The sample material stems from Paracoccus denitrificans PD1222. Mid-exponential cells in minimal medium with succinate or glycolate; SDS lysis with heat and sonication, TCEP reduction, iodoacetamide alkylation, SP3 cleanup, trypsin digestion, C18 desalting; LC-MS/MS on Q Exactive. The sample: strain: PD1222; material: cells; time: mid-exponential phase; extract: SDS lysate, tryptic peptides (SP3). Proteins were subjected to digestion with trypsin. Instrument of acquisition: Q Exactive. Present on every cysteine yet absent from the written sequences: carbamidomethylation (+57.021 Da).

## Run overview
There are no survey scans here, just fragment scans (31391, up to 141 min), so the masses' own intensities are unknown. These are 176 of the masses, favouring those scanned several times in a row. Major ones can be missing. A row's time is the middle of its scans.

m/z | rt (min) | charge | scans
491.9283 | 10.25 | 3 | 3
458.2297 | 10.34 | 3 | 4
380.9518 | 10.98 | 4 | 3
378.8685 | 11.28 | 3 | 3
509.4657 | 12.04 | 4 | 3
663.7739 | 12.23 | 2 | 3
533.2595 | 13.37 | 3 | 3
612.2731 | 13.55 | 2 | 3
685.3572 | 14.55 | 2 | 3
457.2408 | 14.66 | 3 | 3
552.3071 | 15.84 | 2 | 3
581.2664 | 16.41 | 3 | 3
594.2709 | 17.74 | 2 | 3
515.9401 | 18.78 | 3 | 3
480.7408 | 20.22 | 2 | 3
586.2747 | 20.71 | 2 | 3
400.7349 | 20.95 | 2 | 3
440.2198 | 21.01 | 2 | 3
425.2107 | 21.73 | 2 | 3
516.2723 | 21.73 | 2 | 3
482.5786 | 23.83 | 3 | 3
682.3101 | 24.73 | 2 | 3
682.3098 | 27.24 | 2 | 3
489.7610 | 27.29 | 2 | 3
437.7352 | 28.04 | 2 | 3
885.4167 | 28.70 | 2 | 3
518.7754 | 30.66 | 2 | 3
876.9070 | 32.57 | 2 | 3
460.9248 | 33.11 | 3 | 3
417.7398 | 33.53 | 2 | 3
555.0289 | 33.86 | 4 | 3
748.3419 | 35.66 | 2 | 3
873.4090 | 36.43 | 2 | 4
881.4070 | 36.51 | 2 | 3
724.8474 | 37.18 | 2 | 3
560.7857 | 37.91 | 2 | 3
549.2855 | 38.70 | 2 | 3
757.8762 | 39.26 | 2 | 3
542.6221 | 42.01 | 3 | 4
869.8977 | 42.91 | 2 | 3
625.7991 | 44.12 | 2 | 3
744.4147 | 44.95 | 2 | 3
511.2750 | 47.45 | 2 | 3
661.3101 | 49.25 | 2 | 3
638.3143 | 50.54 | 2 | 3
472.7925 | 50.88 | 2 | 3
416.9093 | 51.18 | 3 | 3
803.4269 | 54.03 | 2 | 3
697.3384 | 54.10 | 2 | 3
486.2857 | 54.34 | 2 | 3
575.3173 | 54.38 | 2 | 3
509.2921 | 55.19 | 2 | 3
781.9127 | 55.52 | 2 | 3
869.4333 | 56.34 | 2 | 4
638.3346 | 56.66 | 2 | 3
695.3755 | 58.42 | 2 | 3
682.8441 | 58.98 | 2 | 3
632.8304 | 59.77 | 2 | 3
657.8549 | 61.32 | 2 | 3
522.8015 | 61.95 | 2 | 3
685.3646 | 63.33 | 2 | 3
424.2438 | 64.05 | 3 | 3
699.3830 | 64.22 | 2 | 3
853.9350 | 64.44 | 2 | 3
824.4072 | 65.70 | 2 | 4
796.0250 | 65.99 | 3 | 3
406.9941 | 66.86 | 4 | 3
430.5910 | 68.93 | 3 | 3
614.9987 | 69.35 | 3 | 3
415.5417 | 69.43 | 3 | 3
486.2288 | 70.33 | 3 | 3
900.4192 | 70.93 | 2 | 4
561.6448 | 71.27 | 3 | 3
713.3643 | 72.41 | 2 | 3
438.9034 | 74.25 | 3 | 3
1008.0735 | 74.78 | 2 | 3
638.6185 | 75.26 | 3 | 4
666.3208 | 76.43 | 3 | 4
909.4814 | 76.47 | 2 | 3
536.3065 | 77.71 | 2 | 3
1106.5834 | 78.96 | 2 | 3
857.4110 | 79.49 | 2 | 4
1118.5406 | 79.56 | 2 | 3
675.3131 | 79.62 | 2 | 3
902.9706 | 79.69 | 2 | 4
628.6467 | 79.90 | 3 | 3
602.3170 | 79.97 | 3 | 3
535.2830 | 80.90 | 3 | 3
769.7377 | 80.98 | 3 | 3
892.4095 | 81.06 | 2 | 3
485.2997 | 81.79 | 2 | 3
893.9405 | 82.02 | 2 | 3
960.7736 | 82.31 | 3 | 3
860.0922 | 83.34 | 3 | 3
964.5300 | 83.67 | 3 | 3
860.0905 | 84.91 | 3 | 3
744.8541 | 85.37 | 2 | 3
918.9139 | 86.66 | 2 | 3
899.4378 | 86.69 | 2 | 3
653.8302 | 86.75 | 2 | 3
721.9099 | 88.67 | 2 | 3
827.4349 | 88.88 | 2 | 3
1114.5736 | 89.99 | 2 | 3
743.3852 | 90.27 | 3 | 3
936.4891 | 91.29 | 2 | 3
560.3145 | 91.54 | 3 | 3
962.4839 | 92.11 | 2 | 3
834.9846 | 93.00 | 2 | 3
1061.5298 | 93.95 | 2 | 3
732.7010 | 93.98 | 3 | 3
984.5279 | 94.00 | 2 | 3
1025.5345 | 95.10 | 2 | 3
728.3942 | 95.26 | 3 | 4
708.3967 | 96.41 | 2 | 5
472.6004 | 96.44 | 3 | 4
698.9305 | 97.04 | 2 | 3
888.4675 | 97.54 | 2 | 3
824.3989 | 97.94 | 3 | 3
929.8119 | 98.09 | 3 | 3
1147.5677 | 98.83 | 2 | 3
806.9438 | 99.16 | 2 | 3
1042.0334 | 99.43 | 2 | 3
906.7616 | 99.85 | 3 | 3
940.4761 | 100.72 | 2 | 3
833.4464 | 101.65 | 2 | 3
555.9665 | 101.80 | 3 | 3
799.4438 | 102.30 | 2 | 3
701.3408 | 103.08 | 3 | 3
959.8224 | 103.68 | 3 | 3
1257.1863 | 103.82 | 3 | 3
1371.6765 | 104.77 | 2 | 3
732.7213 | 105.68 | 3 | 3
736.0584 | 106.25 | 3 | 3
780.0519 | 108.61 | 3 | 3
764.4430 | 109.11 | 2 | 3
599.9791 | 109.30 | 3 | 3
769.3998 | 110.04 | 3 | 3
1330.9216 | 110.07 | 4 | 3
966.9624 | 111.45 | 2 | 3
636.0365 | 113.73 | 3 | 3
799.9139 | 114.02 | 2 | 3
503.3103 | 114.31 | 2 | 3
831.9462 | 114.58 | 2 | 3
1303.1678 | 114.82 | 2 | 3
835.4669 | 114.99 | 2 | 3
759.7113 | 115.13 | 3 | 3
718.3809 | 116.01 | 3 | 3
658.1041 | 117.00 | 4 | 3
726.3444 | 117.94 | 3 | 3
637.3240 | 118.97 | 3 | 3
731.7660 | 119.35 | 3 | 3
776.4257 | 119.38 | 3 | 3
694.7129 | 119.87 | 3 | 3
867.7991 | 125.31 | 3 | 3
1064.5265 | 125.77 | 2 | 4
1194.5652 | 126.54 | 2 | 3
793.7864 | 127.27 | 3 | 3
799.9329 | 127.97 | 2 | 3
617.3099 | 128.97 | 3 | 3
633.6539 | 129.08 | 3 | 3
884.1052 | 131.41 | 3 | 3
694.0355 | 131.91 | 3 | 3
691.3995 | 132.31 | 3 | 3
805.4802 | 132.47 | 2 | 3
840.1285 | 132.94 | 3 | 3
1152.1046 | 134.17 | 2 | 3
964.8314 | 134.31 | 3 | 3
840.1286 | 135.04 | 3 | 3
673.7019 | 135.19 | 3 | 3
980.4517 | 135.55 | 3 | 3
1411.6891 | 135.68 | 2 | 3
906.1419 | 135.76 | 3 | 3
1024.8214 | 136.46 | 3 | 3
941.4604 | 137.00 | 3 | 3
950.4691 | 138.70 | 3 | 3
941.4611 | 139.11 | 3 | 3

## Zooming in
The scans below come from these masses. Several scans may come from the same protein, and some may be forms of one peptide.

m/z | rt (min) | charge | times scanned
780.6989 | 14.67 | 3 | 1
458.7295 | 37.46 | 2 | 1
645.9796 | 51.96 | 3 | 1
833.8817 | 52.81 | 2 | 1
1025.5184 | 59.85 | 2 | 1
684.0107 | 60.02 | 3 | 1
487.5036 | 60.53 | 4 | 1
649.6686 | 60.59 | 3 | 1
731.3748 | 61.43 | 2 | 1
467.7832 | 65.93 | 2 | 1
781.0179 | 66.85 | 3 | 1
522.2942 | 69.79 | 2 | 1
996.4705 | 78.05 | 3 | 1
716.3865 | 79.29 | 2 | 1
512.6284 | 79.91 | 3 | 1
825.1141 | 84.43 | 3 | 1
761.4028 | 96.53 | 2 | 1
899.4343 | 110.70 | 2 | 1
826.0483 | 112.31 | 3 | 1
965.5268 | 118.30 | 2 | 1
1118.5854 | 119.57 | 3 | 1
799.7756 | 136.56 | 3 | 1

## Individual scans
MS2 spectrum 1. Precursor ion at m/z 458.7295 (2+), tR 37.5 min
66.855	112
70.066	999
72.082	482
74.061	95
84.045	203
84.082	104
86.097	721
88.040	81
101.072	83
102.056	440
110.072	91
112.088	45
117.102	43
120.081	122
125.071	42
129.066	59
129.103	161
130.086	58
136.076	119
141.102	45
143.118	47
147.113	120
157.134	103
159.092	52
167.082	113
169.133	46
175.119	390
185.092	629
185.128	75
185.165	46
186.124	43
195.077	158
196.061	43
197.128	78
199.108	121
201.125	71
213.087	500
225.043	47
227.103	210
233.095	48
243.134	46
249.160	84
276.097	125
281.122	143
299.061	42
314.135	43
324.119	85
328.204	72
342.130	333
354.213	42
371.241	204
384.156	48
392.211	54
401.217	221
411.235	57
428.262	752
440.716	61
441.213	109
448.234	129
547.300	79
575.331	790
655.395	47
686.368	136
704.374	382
Leading candidate: DPEFGPVR
Certainty: firm, 99%
Other contenders: none close
Source protein: Antifreeze protein, type I (Pden_2948, A1B688)
Interpreted peaks: 70.07 -> imm. P, 575.33 -> y5, 428.26 -> y4, 185.09 -> a2, 213.09 -> b2, 72.08 -> imm. V, 102.06 -> imm. E, 175.12 -> y1, 704.37 -> y6, 342.13 -> b3, 401.22 -> y7 2+, 227.10 -> internal PE, 371.24 -> y3, 84.05 -> imm. E-H2O, 195.08 -> b2-H2O, 686.37 -> y6-H2O, 120.08 -> imm. F, 199.11 -> internal PE-CO, 324.12 -> b3-H2O, 88.04 -> a1, 197.13 -> internal PV, 411.24 -> y4-NH3, 392.21 -> y7-H2O 2+, 169.13 -> internal PV-CO, 112.09 -> imm. R-NH3, 314.14 -> a3, 354.21 -> y3-NH3

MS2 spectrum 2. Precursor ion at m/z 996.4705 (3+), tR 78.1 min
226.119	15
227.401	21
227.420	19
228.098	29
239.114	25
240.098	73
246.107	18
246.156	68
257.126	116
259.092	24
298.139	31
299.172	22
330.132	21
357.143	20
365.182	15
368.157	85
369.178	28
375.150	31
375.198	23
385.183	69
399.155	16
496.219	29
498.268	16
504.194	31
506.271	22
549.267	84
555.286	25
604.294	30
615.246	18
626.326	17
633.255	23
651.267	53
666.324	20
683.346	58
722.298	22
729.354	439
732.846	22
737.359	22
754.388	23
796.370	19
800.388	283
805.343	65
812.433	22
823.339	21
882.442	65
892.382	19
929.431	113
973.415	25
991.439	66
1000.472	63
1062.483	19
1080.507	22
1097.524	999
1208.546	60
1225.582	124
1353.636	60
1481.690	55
Leading candidate: SSAEEFATSVAQGLQQQQPAEAPQEEAR
Certainty: firm, 99%
Other contenders: none close
Source protein: OmpA/MotB domain protein (Pden_4324, A1BA44)
Interpreted peaks: 1097.52 -> y10, 729.35 -> y6, 800.39 -> y7, 1225.58 -> y11, 257.13 -> internal QQ, 929.43 -> y8, 549.27 -> y10 2+, 385.18 -> internal QQQ, 246.16 -> y2, 991.44 -> b10-H2O, 805.34 -> b8-H2O, 1000.47 -> y9, 1353.64 -> y12, 1208.55 -> b12, 1481.69 -> y13, 651.27 -> b6, 375.15 -> b4, 504.19 -> b5, 298.14 -> internal PAE, 604.29 -> y11-H2O 2+, 228.10 -> b3-H2O, 369.18 -> internal PAEA, 259.09 -> internal EE, 375.20 -> y3, 633.26 -> b6-H2O, 732.85 -> y13-NH3 2+, 299.17 -> internal VAQ, 722.30 -> b7, 1080.51 -> y10-NH3, 330.13 -> internal AEE, 823.34 -> b8, 357.14 -> b4-H2O, 796.37 -> y14-H2O 2+, 1062.48 -> b11-H2O, 246.11 -> b3, 498.27 -> internal LQQQ, 365.18 -> y6 2+, 226.12 -> internal QP

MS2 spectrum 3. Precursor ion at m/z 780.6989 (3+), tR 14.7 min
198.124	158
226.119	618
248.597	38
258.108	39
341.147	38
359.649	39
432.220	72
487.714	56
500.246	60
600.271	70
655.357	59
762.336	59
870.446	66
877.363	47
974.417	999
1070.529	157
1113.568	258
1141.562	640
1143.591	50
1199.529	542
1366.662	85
Leading candidate: RLQEQSQEAAPQPDQSDEQR
Certainty: good, 90%
Other contenders: none close
Source protein: OmpA/MotB domain protein (Pden_4324, A1BA44)
Interpreted peaks: 974.42 -> y8, 1141.56 -> b10, 226.12 -> internal PQ, 1199.53 -> y10, 1113.57 -> a10, 198.12 -> internal PQ-CO, 1070.53 -> b9, 1366.66 -> b12, 432.22 -> y3, 600.27 -> y10 2+, 870.45 -> b7, 500.25 -> b8 2+, 655.36 -> b5, 762.34 -> y6, 487.71 -> y8 2+, 877.36 -> y7, 258.11 -> internal QE, 341.15 -> internal QPD

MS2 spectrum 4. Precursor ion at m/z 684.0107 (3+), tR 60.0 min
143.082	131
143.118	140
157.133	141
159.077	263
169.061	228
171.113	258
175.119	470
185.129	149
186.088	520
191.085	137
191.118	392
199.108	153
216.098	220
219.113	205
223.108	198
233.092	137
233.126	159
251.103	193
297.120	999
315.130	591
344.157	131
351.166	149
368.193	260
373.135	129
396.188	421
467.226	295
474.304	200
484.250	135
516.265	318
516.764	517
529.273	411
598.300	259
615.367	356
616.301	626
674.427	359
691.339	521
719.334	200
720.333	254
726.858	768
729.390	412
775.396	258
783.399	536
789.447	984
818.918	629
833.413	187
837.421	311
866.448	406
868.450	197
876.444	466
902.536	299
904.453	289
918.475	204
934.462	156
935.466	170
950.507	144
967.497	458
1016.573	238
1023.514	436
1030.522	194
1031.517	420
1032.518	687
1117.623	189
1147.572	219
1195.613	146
Leading candidate: EGQVALAGEDITHLSPQER
Certainty: firm, 99%
Other contenders: none close
Source protein: Amino acid/amide ABC transporter ATP-binding protein 2, HAAT family (Pden_3930, A1B902)
Interpreted peaks: 297.12 -> b3-H2O, 726.86 -> y13 2+, 818.92 -> y15 2+, 616.30 -> y5, 315.13 -> b3, 783.40 -> y14 2+, 691.34 -> y12 2+, 186.09 -> internal GQ, 175.12 -> y1, 967.50 -> y8, 396.19 -> b4-H2O, 729.39 -> y6, 529.27 -> y4, 866.45 -> y7, 467.23 -> b5-H2O, 159.08 -> a2, 171.11 -> internal VA, 169.06 -> b2-H2O, 868.45 -> y16 2+, 185.13 -> internal AL, 1195.61 -> y10, 157.13 -> internal AL-CO, 143.12 -> internal VA-CO, 484.25 -> y8 2+, 373.14 -> internal AGED

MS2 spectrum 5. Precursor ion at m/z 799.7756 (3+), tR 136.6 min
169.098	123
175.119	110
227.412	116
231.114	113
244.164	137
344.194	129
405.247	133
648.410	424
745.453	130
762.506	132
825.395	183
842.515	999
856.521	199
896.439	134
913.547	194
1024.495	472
Leading candidate: PADEVAELAQLFTVAPPPPPLPK
Certainty: good, 90%
Other contenders: none close
Source protein: Antifreeze protein, type I (Pden_2948, A1B688)
Interpreted peaks: 842.52 -> y8, 1024.50 -> b10, 648.41 -> y6, 913.55 -> y9, 825.40 -> b8, 244.16 -> y2, 896.44 -> b9, 405.25 -> internal PPPL, 745.45 -> y7, 169.10 -> b2

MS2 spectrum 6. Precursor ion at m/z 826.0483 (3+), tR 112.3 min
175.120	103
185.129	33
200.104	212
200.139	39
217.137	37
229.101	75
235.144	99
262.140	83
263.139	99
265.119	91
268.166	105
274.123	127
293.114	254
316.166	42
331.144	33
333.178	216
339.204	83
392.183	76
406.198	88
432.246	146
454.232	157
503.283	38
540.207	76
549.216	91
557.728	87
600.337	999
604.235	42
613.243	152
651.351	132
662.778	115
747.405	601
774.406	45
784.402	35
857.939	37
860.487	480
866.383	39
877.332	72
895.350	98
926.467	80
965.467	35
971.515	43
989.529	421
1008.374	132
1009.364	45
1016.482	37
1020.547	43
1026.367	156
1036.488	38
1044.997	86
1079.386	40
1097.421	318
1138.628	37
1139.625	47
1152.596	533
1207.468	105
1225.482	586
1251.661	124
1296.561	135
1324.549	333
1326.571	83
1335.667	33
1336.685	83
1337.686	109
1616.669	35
Leading candidate: EDDYRDTMAQVYELFPAVADK
Certainty: firm, 99%
Other contenders: none close
Source protein: Amino acid/amide ABC transporter ATP-binding protein 2, HAAT family (Pden_3930, A1B902)
Interpreted peaks: 600.34 -> y6, 747.41 -> y7, 1225.48 -> b10, 1152.60 -> y10, 860.49 -> y8, 989.53 -> y9, 1324.55 -> b11, 1097.42 -> b9, 293.11 -> internal YE, 333.18 -> y3, 200.10 -> internal AQ, 454.23 -> internal PAVAD, 613.24 -> b10 2+, 432.25 -> y4, 1296.56 -> a11, 1008.37 -> b8-H2O, 1251.66 -> y11, 662.78 -> b11 2+, 1207.47 -> b10-H2O, 268.17 -> internal PAV, 263.14 -> internal VY, 235.14 -> internal VY-CO, 895.35 -> b7, 265.12 -> internal YE-CO, 549.22 -> b9 2+, 406.20 -> internal YEL, 262.14 -> y2, 339.20 -> internal PAVA, 392.18 -> internal VYE, 540.21 -> b9-H2O 2+, 877.33 -> b7-H2O, 1009.36 -> b8-NH3, 971.52 -> y9-H2O, 316.17 -> internal FPA, 604.24 -> b10-H2O 2+, 503.28 -> y5, 1616.67 -> b13, 331.14 -> internal MAQ

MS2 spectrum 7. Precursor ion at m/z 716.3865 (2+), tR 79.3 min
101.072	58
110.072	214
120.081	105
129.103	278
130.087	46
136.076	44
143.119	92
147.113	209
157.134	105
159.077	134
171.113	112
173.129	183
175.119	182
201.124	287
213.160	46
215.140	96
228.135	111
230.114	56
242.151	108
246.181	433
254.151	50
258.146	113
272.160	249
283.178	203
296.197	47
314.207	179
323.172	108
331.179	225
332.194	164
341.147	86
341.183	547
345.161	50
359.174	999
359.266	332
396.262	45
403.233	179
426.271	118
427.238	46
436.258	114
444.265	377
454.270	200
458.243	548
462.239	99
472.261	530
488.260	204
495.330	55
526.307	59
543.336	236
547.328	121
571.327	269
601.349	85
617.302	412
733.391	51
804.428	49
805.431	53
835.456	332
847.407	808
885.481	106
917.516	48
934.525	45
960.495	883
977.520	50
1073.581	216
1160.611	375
Leading candidate: TGISILMVEQNAR
Certainty: firm, 99%
Other contenders: none close
Source protein: Amino acid/amide ABC transporter ATP-binding protein 2, HAAT family (Pden_3930, A1B902)
Interpreted peaks: 960.50 -> y8, 847.41 -> y7, 341.18 -> b4-H2O, 617.30 -> y5, 1160.61 -> y10, 272.16 -> b3, 1073.58 -> y9, 488.26 -> y4, 454.27 -> b5-H2O, 175.12 -> y1, 314.21 -> internal ISI, 159.08 -> b2, 258.15 -> internal GIS, 101.07 -> imm. Q, 254.15 -> b3-H2O, 296.20 -> internal ISI-H2O

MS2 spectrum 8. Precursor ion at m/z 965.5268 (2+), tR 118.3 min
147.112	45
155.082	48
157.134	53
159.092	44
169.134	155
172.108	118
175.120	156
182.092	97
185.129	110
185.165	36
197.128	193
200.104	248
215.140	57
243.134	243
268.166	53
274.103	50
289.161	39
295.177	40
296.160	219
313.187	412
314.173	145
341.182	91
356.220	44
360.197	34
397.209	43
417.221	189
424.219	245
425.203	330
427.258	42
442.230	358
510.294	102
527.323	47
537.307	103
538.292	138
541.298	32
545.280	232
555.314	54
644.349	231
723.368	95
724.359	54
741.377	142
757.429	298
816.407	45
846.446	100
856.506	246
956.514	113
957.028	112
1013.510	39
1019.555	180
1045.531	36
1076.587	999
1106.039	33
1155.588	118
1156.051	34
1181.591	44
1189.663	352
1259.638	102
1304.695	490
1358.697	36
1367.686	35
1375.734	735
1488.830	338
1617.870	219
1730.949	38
Leading candidate: QALEIADIGYVLVQGANR
Certainty: firm, 99%
Other contenders: none close
Source protein: Amino acid/amide ABC transporter ATP-binding protein 2, HAAT family (Pden_3930, A1B902)
Interpreted peaks: 1076.59 -> y10, 1375.73 -> y13, 1304.70 -> y12, 313.19 -> b3, 442.23 -> b4, 1189.66 -> y11, 1488.83 -> y14, 425.20 -> b4-NH3, 757.43 -> y7, 200.10 -> b2, 856.51 -> y8, 424.22 -> b4-H2O, 243.13 -> internal LE, 545.28 -> y5, 644.35 -> y6, 296.16 -> b3-NH3, 1617.87 -> y15, 417.22 -> y4, 1019.56 -> y9, 175.12 -> y1, 314.17 -> internal ALE, 741.38 -> b7, 538.29 -> b5-NH3, 172.11 -> a2, 1155.59 -> b11-H2O, 956.51 -> precursor-H2O 2+, 185.13 -> internal AL, 537.31 -> b5-H2O, 510.29 -> y9 2+, 182.09 -> b2-H2O, 723.37 -> b7-H2O, 215.14 -> internal LE-CO, 724.36 -> b7-NH3, 555.31 -> b5, 157.13 -> internal AL-CO, 527.32 -> a5, 356.22 -> internal LEI, 427.26 -> internal ALEI, 295.18 -> b3-H2O, 289.16 -> y2, 1730.95 -> y16, 1358.70 -> y13-NH3, 360.20 -> y3

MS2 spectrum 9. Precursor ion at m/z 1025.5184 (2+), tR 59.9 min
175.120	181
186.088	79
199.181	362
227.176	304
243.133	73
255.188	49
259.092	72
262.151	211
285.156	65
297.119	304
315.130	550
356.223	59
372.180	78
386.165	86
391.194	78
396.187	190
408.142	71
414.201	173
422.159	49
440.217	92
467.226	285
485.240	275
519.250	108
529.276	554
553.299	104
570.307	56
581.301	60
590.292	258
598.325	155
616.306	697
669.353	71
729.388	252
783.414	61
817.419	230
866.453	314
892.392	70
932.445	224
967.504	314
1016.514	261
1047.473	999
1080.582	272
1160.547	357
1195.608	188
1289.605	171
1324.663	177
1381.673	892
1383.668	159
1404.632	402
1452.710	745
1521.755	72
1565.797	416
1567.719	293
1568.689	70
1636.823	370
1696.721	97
The same neutral mass as scan 4, at another charge and at about the same time. Shared peaks include scan 4's y1, y4, y5, y6, y7, y8, y10 and y14 2+.
Leading candidate: EGQVALAGEDITHLSPQER
Certainty: firm, 99%
Other contenders: none close
Source protein: Amino acid/amide ABC transporter ATP-binding protein 2, HAAT family (Pden_3930, A1B902)
Interpreted peaks: 1381.67 -> y12, 1452.71 -> y13, 616.31 -> y5, 529.28 -> y4, 315.13 -> b3, 1565.80 -> y14, 1636.82 -> y15, 967.50 -> y8, 866.45 -> y7, 297.12 -> b3-H2O, 467.23 -> b5-H2O, 485.24 -> b5, 1080.58 -> y9, 1016.51 -> precursor-H2O 2+, 729.39 -> y6, 396.19 -> b4-H2O, 1195.61 -> y10, 175.12 -> y1, 1324.66 -> y11, 414.20 -> b4, 598.33 -> b6, 186.09 -> internal GQ, 1521.76 -> b15, 669.35 -> b7, 285.16 -> internal GQV, 783.41 -> y14 2+, 581.30 -> b6-NH3

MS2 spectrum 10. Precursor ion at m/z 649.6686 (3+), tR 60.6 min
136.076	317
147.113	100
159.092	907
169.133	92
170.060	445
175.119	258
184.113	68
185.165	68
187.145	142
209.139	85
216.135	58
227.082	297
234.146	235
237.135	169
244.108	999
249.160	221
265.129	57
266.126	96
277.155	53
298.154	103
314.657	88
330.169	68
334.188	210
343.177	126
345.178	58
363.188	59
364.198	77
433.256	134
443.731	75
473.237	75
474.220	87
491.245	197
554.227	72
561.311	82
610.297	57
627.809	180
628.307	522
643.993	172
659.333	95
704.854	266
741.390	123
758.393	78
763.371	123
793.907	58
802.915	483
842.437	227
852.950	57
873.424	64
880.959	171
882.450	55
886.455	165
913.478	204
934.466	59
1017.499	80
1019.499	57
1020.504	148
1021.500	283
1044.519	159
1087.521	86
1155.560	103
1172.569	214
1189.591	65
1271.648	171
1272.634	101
Leading candidate: WGVPVHVQMATIHQESK
Certainty: firm, 99%
Other contenders: none close
Source protein: Transglycosylase SLT domain-containing protein (Pden_2668, A1B5G1)
Interpreted peaks: 244.11 -> b2, 159.09 -> imm. W, 628.31 -> y5, 802.92 -> y14 2+, 704.85 -> y12 2+, 234.15 -> y2, 842.44 -> y7, 1172.57 -> y10, 334.19 -> internal PVH, 913.48 -> y8, 491.25 -> y4, 627.81 -> y11-NH3 2+, 643.99 -> precursor-NH3 3+, 880.96 -> y16 2+, 1271.65 -> y11, 237.14 -> internal VH, 886.46 -> b8-NH3, 1044.52 -> y9, 433.26 -> internal VPVH, 343.18 -> b3, 741.39 -> y6, 147.11 -> y1, 266.13 -> internal HQ, 314.66 -> y5 2+, 474.22 -> y4-NH3, 209.14 -> internal VH-CO, 561.31 -> internal PVHVQ, 1017.50 -> b9-NH3, 443.73 -> b8-NH3 2+, 473.24 -> y4-H2O, 1189.59 -> b11-NH3, 363.19 -> y3, 345.18 -> y3-H2O, 216.14 -> y2-H2O, 793.91 -> y14-H2O 2+, 610.30 -> y5-H2O

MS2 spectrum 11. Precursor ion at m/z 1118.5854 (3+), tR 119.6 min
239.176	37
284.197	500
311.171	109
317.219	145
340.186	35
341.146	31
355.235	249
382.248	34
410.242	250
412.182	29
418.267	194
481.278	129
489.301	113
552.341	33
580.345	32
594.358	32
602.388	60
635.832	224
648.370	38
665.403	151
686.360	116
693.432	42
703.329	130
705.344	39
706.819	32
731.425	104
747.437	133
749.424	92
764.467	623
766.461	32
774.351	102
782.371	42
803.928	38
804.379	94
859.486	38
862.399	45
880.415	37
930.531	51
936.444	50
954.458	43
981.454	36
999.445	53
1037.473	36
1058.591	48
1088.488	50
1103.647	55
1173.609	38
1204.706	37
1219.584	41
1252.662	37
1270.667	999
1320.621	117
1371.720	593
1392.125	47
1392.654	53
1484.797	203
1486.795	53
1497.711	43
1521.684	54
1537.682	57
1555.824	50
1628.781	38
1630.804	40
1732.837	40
Leading candidate: ALVAPVNVPEITFDTGSSAITPDQAQELATLGK
Certainty: firm, 99%
Other contenders: none close
Source protein: OmpA/MotB domain protein (Pden_4324, A1BA44)
Interpreted peaks: 1270.67 -> y12, 764.47 -> b8, 1371.72 -> y13, 284.20 -> b3, 410.24 -> internal PVNV, 355.24 -> b4, 635.83 -> y12 2+, 1484.80 -> y14, 418.27 -> y4, 665.40 -> b7, 317.22 -> y3, 747.44 -> b8-NH3, 703.33 -> internal PEITFD, 686.36 -> y13 2+, 489.30 -> y5, 311.17 -> internal PVN, 731.43 -> y7, 602.39 -> y6, 1103.65 -> b11, 930.53 -> y9, 1555.82 -> y15, 1058.59 -> y10, 859.49 -> y8, 648.37 -> b7-NH3, 1173.61 -> y11, 1204.71 -> b12, 1252.66 -> y12-H2O, 340.19 -> internal PEI, 341.15 -> internal PDQ, 412.18 -> internal PDQA

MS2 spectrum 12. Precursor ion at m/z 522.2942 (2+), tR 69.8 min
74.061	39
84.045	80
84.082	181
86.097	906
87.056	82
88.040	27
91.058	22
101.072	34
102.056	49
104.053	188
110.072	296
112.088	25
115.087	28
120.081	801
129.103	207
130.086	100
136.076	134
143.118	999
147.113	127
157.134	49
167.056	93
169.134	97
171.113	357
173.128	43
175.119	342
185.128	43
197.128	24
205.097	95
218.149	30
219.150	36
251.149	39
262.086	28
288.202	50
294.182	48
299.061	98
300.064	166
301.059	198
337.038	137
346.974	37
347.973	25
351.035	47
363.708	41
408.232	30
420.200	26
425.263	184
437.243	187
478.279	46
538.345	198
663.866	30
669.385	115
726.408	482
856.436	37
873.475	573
Leading candidate: AVFGMLHLR
Certainty: firm, 99%
Other contenders: none close
Source protein: Amino acid/amide ABC transporter ATP-binding protein 2, HAAT family (Pden_3930, A1B902)
Interpreted peaks: 143.12 -> a2, 86.10 -> imm. L/I, 120.08 -> imm. F, 873.48 -> y7, 726.41 -> y6, 171.11 -> b2, 175.12 -> y1, 110.07 -> imm. H, 538.35 -> y4, 104.05 -> imm. M, 437.24 -> y7 2+, 425.26 -> y3, 669.39 -> y5, 205.10 -> internal FG, 288.20 -> y2, 363.71 -> y6 2+, 251.15 -> internal LH, 408.23 -> y3-NH3, 112.09 -> imm. R-NH3

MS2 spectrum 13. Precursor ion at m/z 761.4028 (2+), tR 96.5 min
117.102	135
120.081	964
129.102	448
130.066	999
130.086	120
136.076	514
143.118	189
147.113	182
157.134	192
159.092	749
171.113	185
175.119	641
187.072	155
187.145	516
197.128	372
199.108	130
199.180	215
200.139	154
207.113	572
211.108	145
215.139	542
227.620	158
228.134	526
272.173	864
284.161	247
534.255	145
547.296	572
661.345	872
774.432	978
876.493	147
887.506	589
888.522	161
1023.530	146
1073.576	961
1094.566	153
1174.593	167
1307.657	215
Leading candidate: LTSFGEIINPAGFR
Certainty: good, 90%
Other contenders: none close
Source protein: Peptidase M19, renal dipeptidase (Pden_1105, A1B119)
Interpreted peaks: 774.43 -> y7, 120.08 -> imm. F, 1073.58 -> y10, 661.35 -> y6, 175.12 -> y1, 887.51 -> y8, 547.30 -> y5, 215.14 -> b2, 228.13 -> internal IN, 187.15 -> a2, 197.13 -> b2-H2O, 284.16 -> b3-H2O, 1307.66 -> y12, 187.07 -> internal GE, 200.14 -> internal IN-CO

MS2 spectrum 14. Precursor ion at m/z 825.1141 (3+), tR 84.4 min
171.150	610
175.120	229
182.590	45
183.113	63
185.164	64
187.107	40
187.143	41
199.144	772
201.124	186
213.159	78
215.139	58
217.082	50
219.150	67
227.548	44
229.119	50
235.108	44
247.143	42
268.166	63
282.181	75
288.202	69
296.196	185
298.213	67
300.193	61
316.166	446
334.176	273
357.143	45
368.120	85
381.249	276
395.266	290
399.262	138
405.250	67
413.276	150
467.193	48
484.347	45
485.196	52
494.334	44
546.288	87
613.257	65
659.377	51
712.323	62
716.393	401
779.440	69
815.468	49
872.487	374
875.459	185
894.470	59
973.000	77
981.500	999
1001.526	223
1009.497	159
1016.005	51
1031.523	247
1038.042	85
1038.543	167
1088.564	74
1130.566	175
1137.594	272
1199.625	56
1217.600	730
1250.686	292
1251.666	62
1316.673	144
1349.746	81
Leading candidate: VVVTLPDGSQQVIKDDNTLLYR
Certainty: firm, 99%
Other contenders: none close
Source protein: OmpA/MotB domain protein (Pden_4324, A1BA44)
Interpreted peaks: 981.50 -> y17 2+, 199.14 -> b2, 171.15 -> a2, 1250.69 -> y10, 381.25 -> b4-H2O, 1137.59 -> y9, 175.12 -> y1, 201.12 -> internal VT, 875.46 -> y15 2+, 1038.54 -> y18 2+ isotope, 1009.50 -> y8, 413.28 -> internal VVTL, 399.26 -> b4, 1038.04 -> y18 2+, 1349.75 -> y11, 213.16 -> internal VI, 973.00 -> y17-NH3 2+, 282.18 -> internal VVT-H2O, 1088.56 -> y19 2+, 779.44 -> y6, 298.21 -> b3, 613.26 -> internal PDGSQQ, 185.16 -> internal VI-CO, 183.11 -> internal VT-H2O, 300.19 -> internal VVT, 894.47 -> y7, 215.14 -> internal TL, 485.20 -> internal PDGSQ, 357.14 -> internal PDGS, 494.33 -> b5-H2O, 187.14 -> internal TL-CO

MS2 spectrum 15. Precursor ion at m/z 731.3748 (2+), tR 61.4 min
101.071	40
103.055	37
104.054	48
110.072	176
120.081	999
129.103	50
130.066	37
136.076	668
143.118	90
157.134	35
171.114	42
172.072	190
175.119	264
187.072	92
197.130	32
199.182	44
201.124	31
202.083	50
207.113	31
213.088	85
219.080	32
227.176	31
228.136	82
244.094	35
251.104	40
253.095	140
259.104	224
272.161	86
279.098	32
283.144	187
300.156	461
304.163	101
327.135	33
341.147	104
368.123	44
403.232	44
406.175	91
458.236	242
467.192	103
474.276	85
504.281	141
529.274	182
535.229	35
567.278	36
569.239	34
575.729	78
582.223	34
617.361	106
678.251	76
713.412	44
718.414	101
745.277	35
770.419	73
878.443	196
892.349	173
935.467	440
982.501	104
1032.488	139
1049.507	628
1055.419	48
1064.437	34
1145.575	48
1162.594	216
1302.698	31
Leading candidate: ADILNGCTLTVER
Certainty: firm, 99%
Other contenders: none close
Source protein: Amino acid/amide ABC transporter ATP-binding protein 2, HAAT family (Pden_3930, A1B902)
Interpreted peaks: 1049.51 -> y9, 300.16 -> b3, 935.47 -> y8, 175.12 -> y1, 1162.59 -> y10, 878.44 -> y7, 504.28 -> y4, 1032.49 -> y9-NH3, 617.36 -> y5, 304.16 -> y2, 718.41 -> y6, 187.07 -> b2, 272.16 -> a3, 1145.58 -> y10-NH3, 403.23 -> y3, 567.28 -> b6-NH3

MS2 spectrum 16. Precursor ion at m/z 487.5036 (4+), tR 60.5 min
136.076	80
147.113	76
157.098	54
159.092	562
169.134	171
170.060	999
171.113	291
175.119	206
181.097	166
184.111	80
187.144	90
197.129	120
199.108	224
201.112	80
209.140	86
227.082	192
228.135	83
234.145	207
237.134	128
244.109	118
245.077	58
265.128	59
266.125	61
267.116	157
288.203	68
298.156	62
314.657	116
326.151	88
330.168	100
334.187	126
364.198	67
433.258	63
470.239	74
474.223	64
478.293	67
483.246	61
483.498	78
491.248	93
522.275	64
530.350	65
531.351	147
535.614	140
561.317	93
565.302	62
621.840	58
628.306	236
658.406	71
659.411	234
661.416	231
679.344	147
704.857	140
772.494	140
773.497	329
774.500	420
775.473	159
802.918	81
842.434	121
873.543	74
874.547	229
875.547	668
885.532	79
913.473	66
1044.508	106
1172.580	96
Same neutral mass as scan 10, in a different charge state and at about the same time. Shared peaks include that scan's y5, y5 2+, y7, y8, y9, y10, y12 2+ and y14 2+.
Leading candidate: WGVPVHVQMATIHQESK
Certainty: firm, 99%
Other contenders: none close
Source protein: Transglycosylase SLT domain-containing protein (Pden_2668, A1B5G1)
Interpreted peaks: 159.09 -> imm. W, 628.31 -> y5, 234.15 -> y2, 535.61 -> y14 3+, 704.86 -> y12 2+, 334.19 -> internal PVH, 842.43 -> y7, 244.11 -> b2, 314.66 -> y5 2+, 1044.51 -> y9, 1172.58 -> y10, 561.32 -> internal PVHVQ, 491.25 -> y4, 802.92 -> y14 2+, 483.50 -> precursor-NH3 4+ isotope, 147.11 -> y1, 470.24 -> y12 3+, 913.47 -> y8, 474.22 -> y4-NH3, 433.26 -> internal VPVH, 483.25 -> precursor-NH3 4+

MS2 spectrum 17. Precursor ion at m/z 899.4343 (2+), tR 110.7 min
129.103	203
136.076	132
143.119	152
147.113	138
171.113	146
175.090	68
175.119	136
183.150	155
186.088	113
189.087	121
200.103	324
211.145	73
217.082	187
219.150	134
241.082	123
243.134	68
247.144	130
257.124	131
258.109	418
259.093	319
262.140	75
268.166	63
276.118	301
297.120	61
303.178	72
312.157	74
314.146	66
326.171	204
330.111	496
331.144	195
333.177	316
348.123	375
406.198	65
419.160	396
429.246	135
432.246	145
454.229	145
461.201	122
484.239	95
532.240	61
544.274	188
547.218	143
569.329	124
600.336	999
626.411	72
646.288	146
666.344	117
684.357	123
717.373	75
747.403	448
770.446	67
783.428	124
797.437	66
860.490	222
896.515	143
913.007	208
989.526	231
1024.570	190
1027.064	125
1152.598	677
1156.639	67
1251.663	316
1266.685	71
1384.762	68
Relative to scan 6, this peptide measures about 678.27 Da lighter. Recurring here: that scan's y3, y4, y6, y7, y8, y9, y10 and y11. Moved by the same mass: that scan's b7 to 217.08 (b2 here), b9 to 419.16 (b4 here), b10 to 547.22 (b5 here), b11 to 646.29 (b6 here).
Leading candidate: DTMAQVYELFPAVADK
Certainty: good, 90%
Other contenders: none close
Source protein: Amino acid/amide ABC transporter ATP-binding protein 2, HAAT family (Pden_3930, A1B902)
Interpreted peaks: 600.34 -> y6, 1152.60 -> y10, 330.11 -> b3-H2O, 747.40 -> y7, 419.16 -> b4, 348.12 -> b3, 200.10 -> internal AQ, 1251.66 -> y11, 333.18 -> y3, 989.53 -> y9, 860.49 -> y8, 129.10 -> y1-H2O, 331.14 -> internal MAQ, 217.08 -> b2, 143.12 -> internal AV-CO, 171.11 -> internal AV, 646.29 -> b6, 432.25 -> y4, 454.23 -> internal PAVAD, 547.22 -> b5, 147.11 -> y1, 136.08 -> imm. Y, 189.09 -> a2, 262.14 -> y2, 717.37 -> y13-NH3 2+, 243.13 -> internal EL, 406.20 -> internal YEL, 268.17 -> internal PAV
Further peaks fit a co-eluting peptide: IPSGIETVVAGIEAGGAQE, charge 2, m/z 899.46; its peaks: 211.15 -> b2, 276.12 -> y2, 461.20 -> y5, 532.24 -> y6, 797.44 -> b8, 896.52 -> b9, 1024.57 -> b11

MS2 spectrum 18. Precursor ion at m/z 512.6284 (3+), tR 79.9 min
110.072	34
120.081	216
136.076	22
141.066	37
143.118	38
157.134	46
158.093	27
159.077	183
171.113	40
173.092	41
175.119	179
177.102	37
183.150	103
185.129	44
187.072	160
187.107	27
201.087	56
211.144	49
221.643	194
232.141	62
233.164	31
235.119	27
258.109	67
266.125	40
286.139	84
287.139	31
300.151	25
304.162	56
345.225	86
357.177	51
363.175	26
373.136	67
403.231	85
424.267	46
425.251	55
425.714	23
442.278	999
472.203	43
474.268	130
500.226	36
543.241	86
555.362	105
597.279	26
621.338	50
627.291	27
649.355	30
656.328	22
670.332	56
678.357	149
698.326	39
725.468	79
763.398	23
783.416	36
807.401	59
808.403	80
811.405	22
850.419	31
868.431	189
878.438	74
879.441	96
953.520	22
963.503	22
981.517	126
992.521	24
Leading candidate: TPHQYALGLIPIGR
Certainty: good, 95%
Other contenders: none close
Source protein: Transglycosylase SLT domain-containing protein (Pden_2668, A1B5G1)
Interpreted peaks: 442.28 -> y4, 221.64 -> y4 2+, 868.43 -> b8, 175.12 -> y1, 981.52 -> b9, 555.36 -> y5, 183.15 -> internal IP-CO, 345.23 -> y3, 725.47 -> y7, 232.14 -> y2, 670.33 -> a6, 425.25 -> y4-NH3, 211.14 -> internal IP, 424.27 -> y4-H2O, 157.13 -> internal AL-CO, 185.13 -> internal AL, 266.13 -> internal HQ, 171.11 -> a2, 698.33 -> b6, 500.23 -> internal HQYA, 783.42 -> a7, 110.07 -> imm. H, 850.42 -> b8-H2O, 235.12 -> internal PH, 158.09 -> y1-NH3, 627.29 -> b5, 597.28 -> internal PHQYA, 363.18 -> internal PHQ, 425.71 -> b8-H2O 2+, 811.41 -> b7, 953.52 -> a9, 136.08 -> imm. Y, 963.50 -> b9-H2O
Further peaks fit a co-eluting peptide: DAADVAIAEGFAVER, charge 3, m/z 511.92; its peaks: 187.07 -> b2, 258.11 -> b3, 304.16 -> y2, 373.14 -> b4, 403.23 -> y3, 472.20 -> b5, 474.27 -> y4, 543.24 -> b6, 621.34 -> y5, 656.33 -> b7, 678.36 -> y6, 807.40 -> y7, 878.44 -> y8

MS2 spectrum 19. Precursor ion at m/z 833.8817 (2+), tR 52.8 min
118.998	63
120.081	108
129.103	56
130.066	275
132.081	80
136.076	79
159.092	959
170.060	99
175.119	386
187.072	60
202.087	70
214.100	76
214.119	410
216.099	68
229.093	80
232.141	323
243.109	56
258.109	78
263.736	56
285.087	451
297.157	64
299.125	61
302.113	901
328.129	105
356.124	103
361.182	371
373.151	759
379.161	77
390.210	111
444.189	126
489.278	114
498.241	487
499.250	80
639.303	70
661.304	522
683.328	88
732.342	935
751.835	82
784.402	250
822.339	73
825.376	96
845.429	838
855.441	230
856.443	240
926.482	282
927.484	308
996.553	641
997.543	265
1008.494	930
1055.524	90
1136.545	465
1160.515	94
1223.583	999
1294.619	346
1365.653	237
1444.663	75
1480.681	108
Leading candidate: WDAASQYLAYHEGR
Certainty: firm, 99%
Other contenders: none close
Source protein: Transglycosylase SLT domain-containing protein (Pden_2668, A1B5G1)
Interpreted peaks: 1223.58 -> y10, 159.09 -> imm. W, 732.34 -> y6, 1008.49 -> y8, 302.11 -> b2, 845.43 -> y7, 373.15 -> b3, 661.30 -> y5, 498.24 -> y4, 1136.55 -> y9, 175.12 -> y1, 361.18 -> y3, 1294.62 -> y11, 232.14 -> y2, 1365.65 -> y12, 444.19 -> b4, 1480.68 -> y13, 825.38 -> precursor-NH3 2+, 683.33 -> y12 2+, 136.08 -> imm. Y, 258.11 -> internal DAA, 379.16 -> internal SQY, 822.34 -> b7, 639.30 -> y11-NH3 2+, 216.10 -> internal SQ, 187.07 -> internal DA
Further peaks fit a co-eluting peptide: GGPGLHYGGSFELGNGAAASAHVSQR, charge 3, m/z 833.07; its peaks: 390.21 -> y3, 489.28 -> y4, 784.40 -> y7, 855.44 -> y8, 926.48 -> y9

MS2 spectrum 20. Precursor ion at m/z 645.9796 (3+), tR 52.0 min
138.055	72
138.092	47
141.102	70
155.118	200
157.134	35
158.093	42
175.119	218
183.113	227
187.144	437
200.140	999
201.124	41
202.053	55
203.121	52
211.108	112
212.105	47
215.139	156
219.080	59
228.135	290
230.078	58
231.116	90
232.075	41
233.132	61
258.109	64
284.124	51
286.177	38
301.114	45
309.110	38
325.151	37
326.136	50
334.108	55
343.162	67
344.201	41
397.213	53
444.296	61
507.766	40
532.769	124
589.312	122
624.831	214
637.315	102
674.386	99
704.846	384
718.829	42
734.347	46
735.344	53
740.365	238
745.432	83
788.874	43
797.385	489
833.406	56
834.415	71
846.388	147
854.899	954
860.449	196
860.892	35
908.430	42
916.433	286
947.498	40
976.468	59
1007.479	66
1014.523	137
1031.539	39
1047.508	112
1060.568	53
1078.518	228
Leading candidate: NLDNACAIAAERPAYMR
Certainty: firm, 99%
Other contenders: none close
Source protein: Transglycosylase SLT domain-containing protein (Pden_2668, A1B5G1)
Interpreted peaks: 200.14 -> a2, 854.90 -> y15 2+, 797.39 -> y14 2+, 704.85 -> y12 2+, 228.14 -> b2, 740.37 -> y13 2+, 175.12 -> y1, 624.83 -> y11 2+, 846.39 -> y15-NH3 2+, 532.77 -> y9 2+, 589.31 -> y10 2+, 1047.51 -> y9-NH3, 211.11 -> b2-NH3, 637.32 -> y5, 343.16 -> b3, 976.47 -> y8-NH3, 230.08 -> internal DN, 397.21 -> y6 2+, 326.14 -> b3-NH3, 301.11 -> internal DNA, 788.87 -> y14-NH3 2+, 158.09 -> y1-NH3, 232.08 -> internal AC, 325.15 -> b3-H2O

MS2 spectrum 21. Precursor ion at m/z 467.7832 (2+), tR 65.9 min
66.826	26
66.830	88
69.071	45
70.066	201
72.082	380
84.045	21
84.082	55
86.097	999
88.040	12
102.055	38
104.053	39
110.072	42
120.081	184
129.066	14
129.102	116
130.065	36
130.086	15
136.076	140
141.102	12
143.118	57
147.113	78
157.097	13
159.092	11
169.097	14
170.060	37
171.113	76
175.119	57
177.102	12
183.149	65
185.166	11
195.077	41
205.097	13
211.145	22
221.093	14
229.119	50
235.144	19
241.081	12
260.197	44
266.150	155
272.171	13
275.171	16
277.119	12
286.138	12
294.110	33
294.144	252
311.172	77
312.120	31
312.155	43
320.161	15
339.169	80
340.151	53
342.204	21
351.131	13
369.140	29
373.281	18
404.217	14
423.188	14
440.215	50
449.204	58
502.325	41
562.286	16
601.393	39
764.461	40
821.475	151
Leading candidate: IGYVEILK
Certainty: firm, 99%
Other contenders: none close
Source protein: Peptidase M19, renal dipeptidase (Pden_1105, A1B119)
Interpreted peaks: 86.10 -> imm. L/I, 72.08 -> imm. V, 821.48 -> y7, 136.08 -> imm. Y, 129.10 -> y1-H2O, 147.11 -> y1, 171.11 -> b2, 449.20 -> internal GYVE, 143.12 -> a2, 84.08 -> imm. K-NH3, 229.12 -> internal VE, 260.20 -> y2, 502.33 -> y4, 764.46 -> y6, 601.39 -> y5, 102.06 -> imm. E, 84.05 -> imm. E-H2O, 342.20 -> internal VEI, 373.28 -> y3, 562.29 -> b5, 320.16 -> internal GYV, 130.09 -> y1-NH3, 221.09 -> internal GY

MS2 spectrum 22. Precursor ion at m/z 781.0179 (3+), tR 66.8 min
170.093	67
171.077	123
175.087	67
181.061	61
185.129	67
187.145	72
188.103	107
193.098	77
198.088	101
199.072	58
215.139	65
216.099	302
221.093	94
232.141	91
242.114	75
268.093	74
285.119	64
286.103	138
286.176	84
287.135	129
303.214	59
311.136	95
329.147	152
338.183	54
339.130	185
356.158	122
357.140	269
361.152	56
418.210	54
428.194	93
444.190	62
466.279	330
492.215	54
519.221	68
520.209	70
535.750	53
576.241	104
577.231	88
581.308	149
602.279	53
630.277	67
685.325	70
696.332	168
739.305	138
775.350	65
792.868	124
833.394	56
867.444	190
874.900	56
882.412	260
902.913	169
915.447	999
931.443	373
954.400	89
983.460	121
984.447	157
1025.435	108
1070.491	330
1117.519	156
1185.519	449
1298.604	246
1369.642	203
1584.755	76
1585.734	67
Leading candidate: QSSAYGYSQALDSTWDDYRK
Certainty: firm, 99%
Other contenders: none close
Source protein: Transglycosylase SLT domain-containing protein (Pden_2668, A1B5G1)
Interpreted peaks: 1185.52 -> y9, 1070.49 -> y8, 466.28 -> y3, 216.10 -> b2, 357.14 -> b4-NH3, 882.41 -> y6, 1298.60 -> y10, 1369.64 -> y11, 902.91 -> y15 2+, 696.33 -> y5, 984.45 -> y16 2+, 581.31 -> y4, 286.10 -> b3-NH3, 739.31 -> b7-H2O, 287.14 -> internal SQA, 792.87 -> y13 2+, 356.16 -> b4-H2O, 983.46 -> y7, 1025.44 -> b10-H2O, 188.10 -> a2, 576.24 -> b6-H2O, 198.09 -> b2-H2O, 221.09 -> internal YG, 954.40 -> b9-H2O, 577.23 -> b6-NH3, 193.10 -> internal YG-CO, 685.33 -> y11 2+, 520.21 -> b5-NH3, 519.22 -> b5-H2O, 185.13 -> internal AL, 775.35 -> precursor-NH3 3+, 285.12 -> b3-H2O, 303.21 -> y2, 199.07 -> b2-NH3, 535.75 -> y8 2+

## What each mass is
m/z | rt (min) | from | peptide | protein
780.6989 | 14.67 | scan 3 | RLQEQSQEAAPQPDQSDEQR | OmpA/MotB domain protein (A1BA44)
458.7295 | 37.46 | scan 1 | DPEFGPVR | Antifreeze protein, type I (A1B688)
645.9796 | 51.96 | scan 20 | NLDNACAIAAERPAYMR | Transglycosylase SLT domain-containing protein (A1B5G1)
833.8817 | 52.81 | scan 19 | WDAASQYLAYHEGR | Transglycosylase SLT domain-containing protein (A1B5G1)
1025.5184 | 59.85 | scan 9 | EGQVALAGEDITHLSPQER | Amino acid/amide ABC transporter ATP-binding protein 2, HAAT family (A1B902)
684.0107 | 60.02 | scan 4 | EGQVALAGEDITHLSPQER | Amino acid/amide ABC transporter ATP-binding protein 2, HAAT family (A1B902)
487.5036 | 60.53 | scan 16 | WGVPVHVQMATIHQESK | Transglycosylase SLT domain-containing protein (A1B5G1)
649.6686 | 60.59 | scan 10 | WGVPVHVQMATIHQESK | Transglycosylase SLT domain-containing protein (A1B5G1)
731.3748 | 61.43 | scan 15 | ADILNGCTLTVER | Amino acid/amide ABC transporter ATP-binding protein 2, HAAT family (A1B902)
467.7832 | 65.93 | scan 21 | IGYVEILK | Peptidase M19, renal dipeptidase (A1B119)
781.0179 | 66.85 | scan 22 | QSSAYGYSQALDSTWDDYRK | Transglycosylase SLT domain-containing protein (A1B5G1)
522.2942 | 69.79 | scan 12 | AVFGMLHLR | Amino acid/amide ABC transporter ATP-binding protein 2, HAAT family (A1B902)
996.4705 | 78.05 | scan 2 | SSAEEFATSVAQGLQQQQPAEAPQEEAR | OmpA/MotB domain protein (A1BA44)
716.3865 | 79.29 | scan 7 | TGISILMVEQNAR | Amino acid/amide ABC transporter ATP-binding protein 2, HAAT family (A1B902)
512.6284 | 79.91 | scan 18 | TPHQYALGLIPIGR | Transglycosylase SLT domain-containing protein (A1B5G1)
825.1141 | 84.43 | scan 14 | VVVTLPDGSQQVIKDDNTLLYR | OmpA/MotB domain protein (A1BA44)
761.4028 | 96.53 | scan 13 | LTSFGEIINPAGFR | Peptidase M19, renal dipeptidase (A1B119)
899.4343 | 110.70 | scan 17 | DTMAQVYELFPAVADK | Amino acid/amide ABC transporter ATP-binding protein 2, HAAT family (A1B902)
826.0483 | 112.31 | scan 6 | EDDYRDTMAQVYELFPAVADK | Amino acid/amide ABC transporter ATP-binding protein 2, HAAT family (A1B902)
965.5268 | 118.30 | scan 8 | QALEIADIGYVLVQGANR | Amino acid/amide ABC transporter ATP-binding protein 2, HAAT family (A1B902)
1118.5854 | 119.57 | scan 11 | ALVAPVNVPEITFDTGSSAITPDQAQELATLGK | OmpA/MotB domain protein (A1BA44)
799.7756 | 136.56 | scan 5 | PADEVAELAQLFTVAPPPPPLPK | Antifreeze protein, type I (A1B688)

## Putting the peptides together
- Scans 1 and 5: 2 peptides of Antifreeze protein, type I (Pden_2948, A1B688). These scans cover residues 118-125 and 352-374 of its 376 residues.
- Scans 2, 3, 11 and 14: 4 peptides of OmpA/MotB domain protein (Pden_4324, A1BA44). These scans cover residues 281-300, 387-414, 456-477 and 588-620 of its 711 residues.
- Scans 4, 6, 7, 8, 9, 12, 15 and 17: 7 peptides of Amino acid/amide ABC transporter ATP-binding protein 2, HAAT family (Pden_3930, A1B902). These scans cover residues 18-30, 50-77, 109-129 and 185-215 of its 236 residues.
- Scans 10, 16, 18, 19, 20 and 22: 5 peptides of Transglycosylase SLT domain-containing protein (Pden_2668, A1B5G1). These scans cover residues 27-43, 52-68, 75-108 and 143-156 of its 192 residues.
- Scans 13 and 21: 2 peptides of Peptidase M19, renal dipeptidase (Pden_1105, A1B119). These scans cover residues 108-115 and 279-292 of its 332 residues.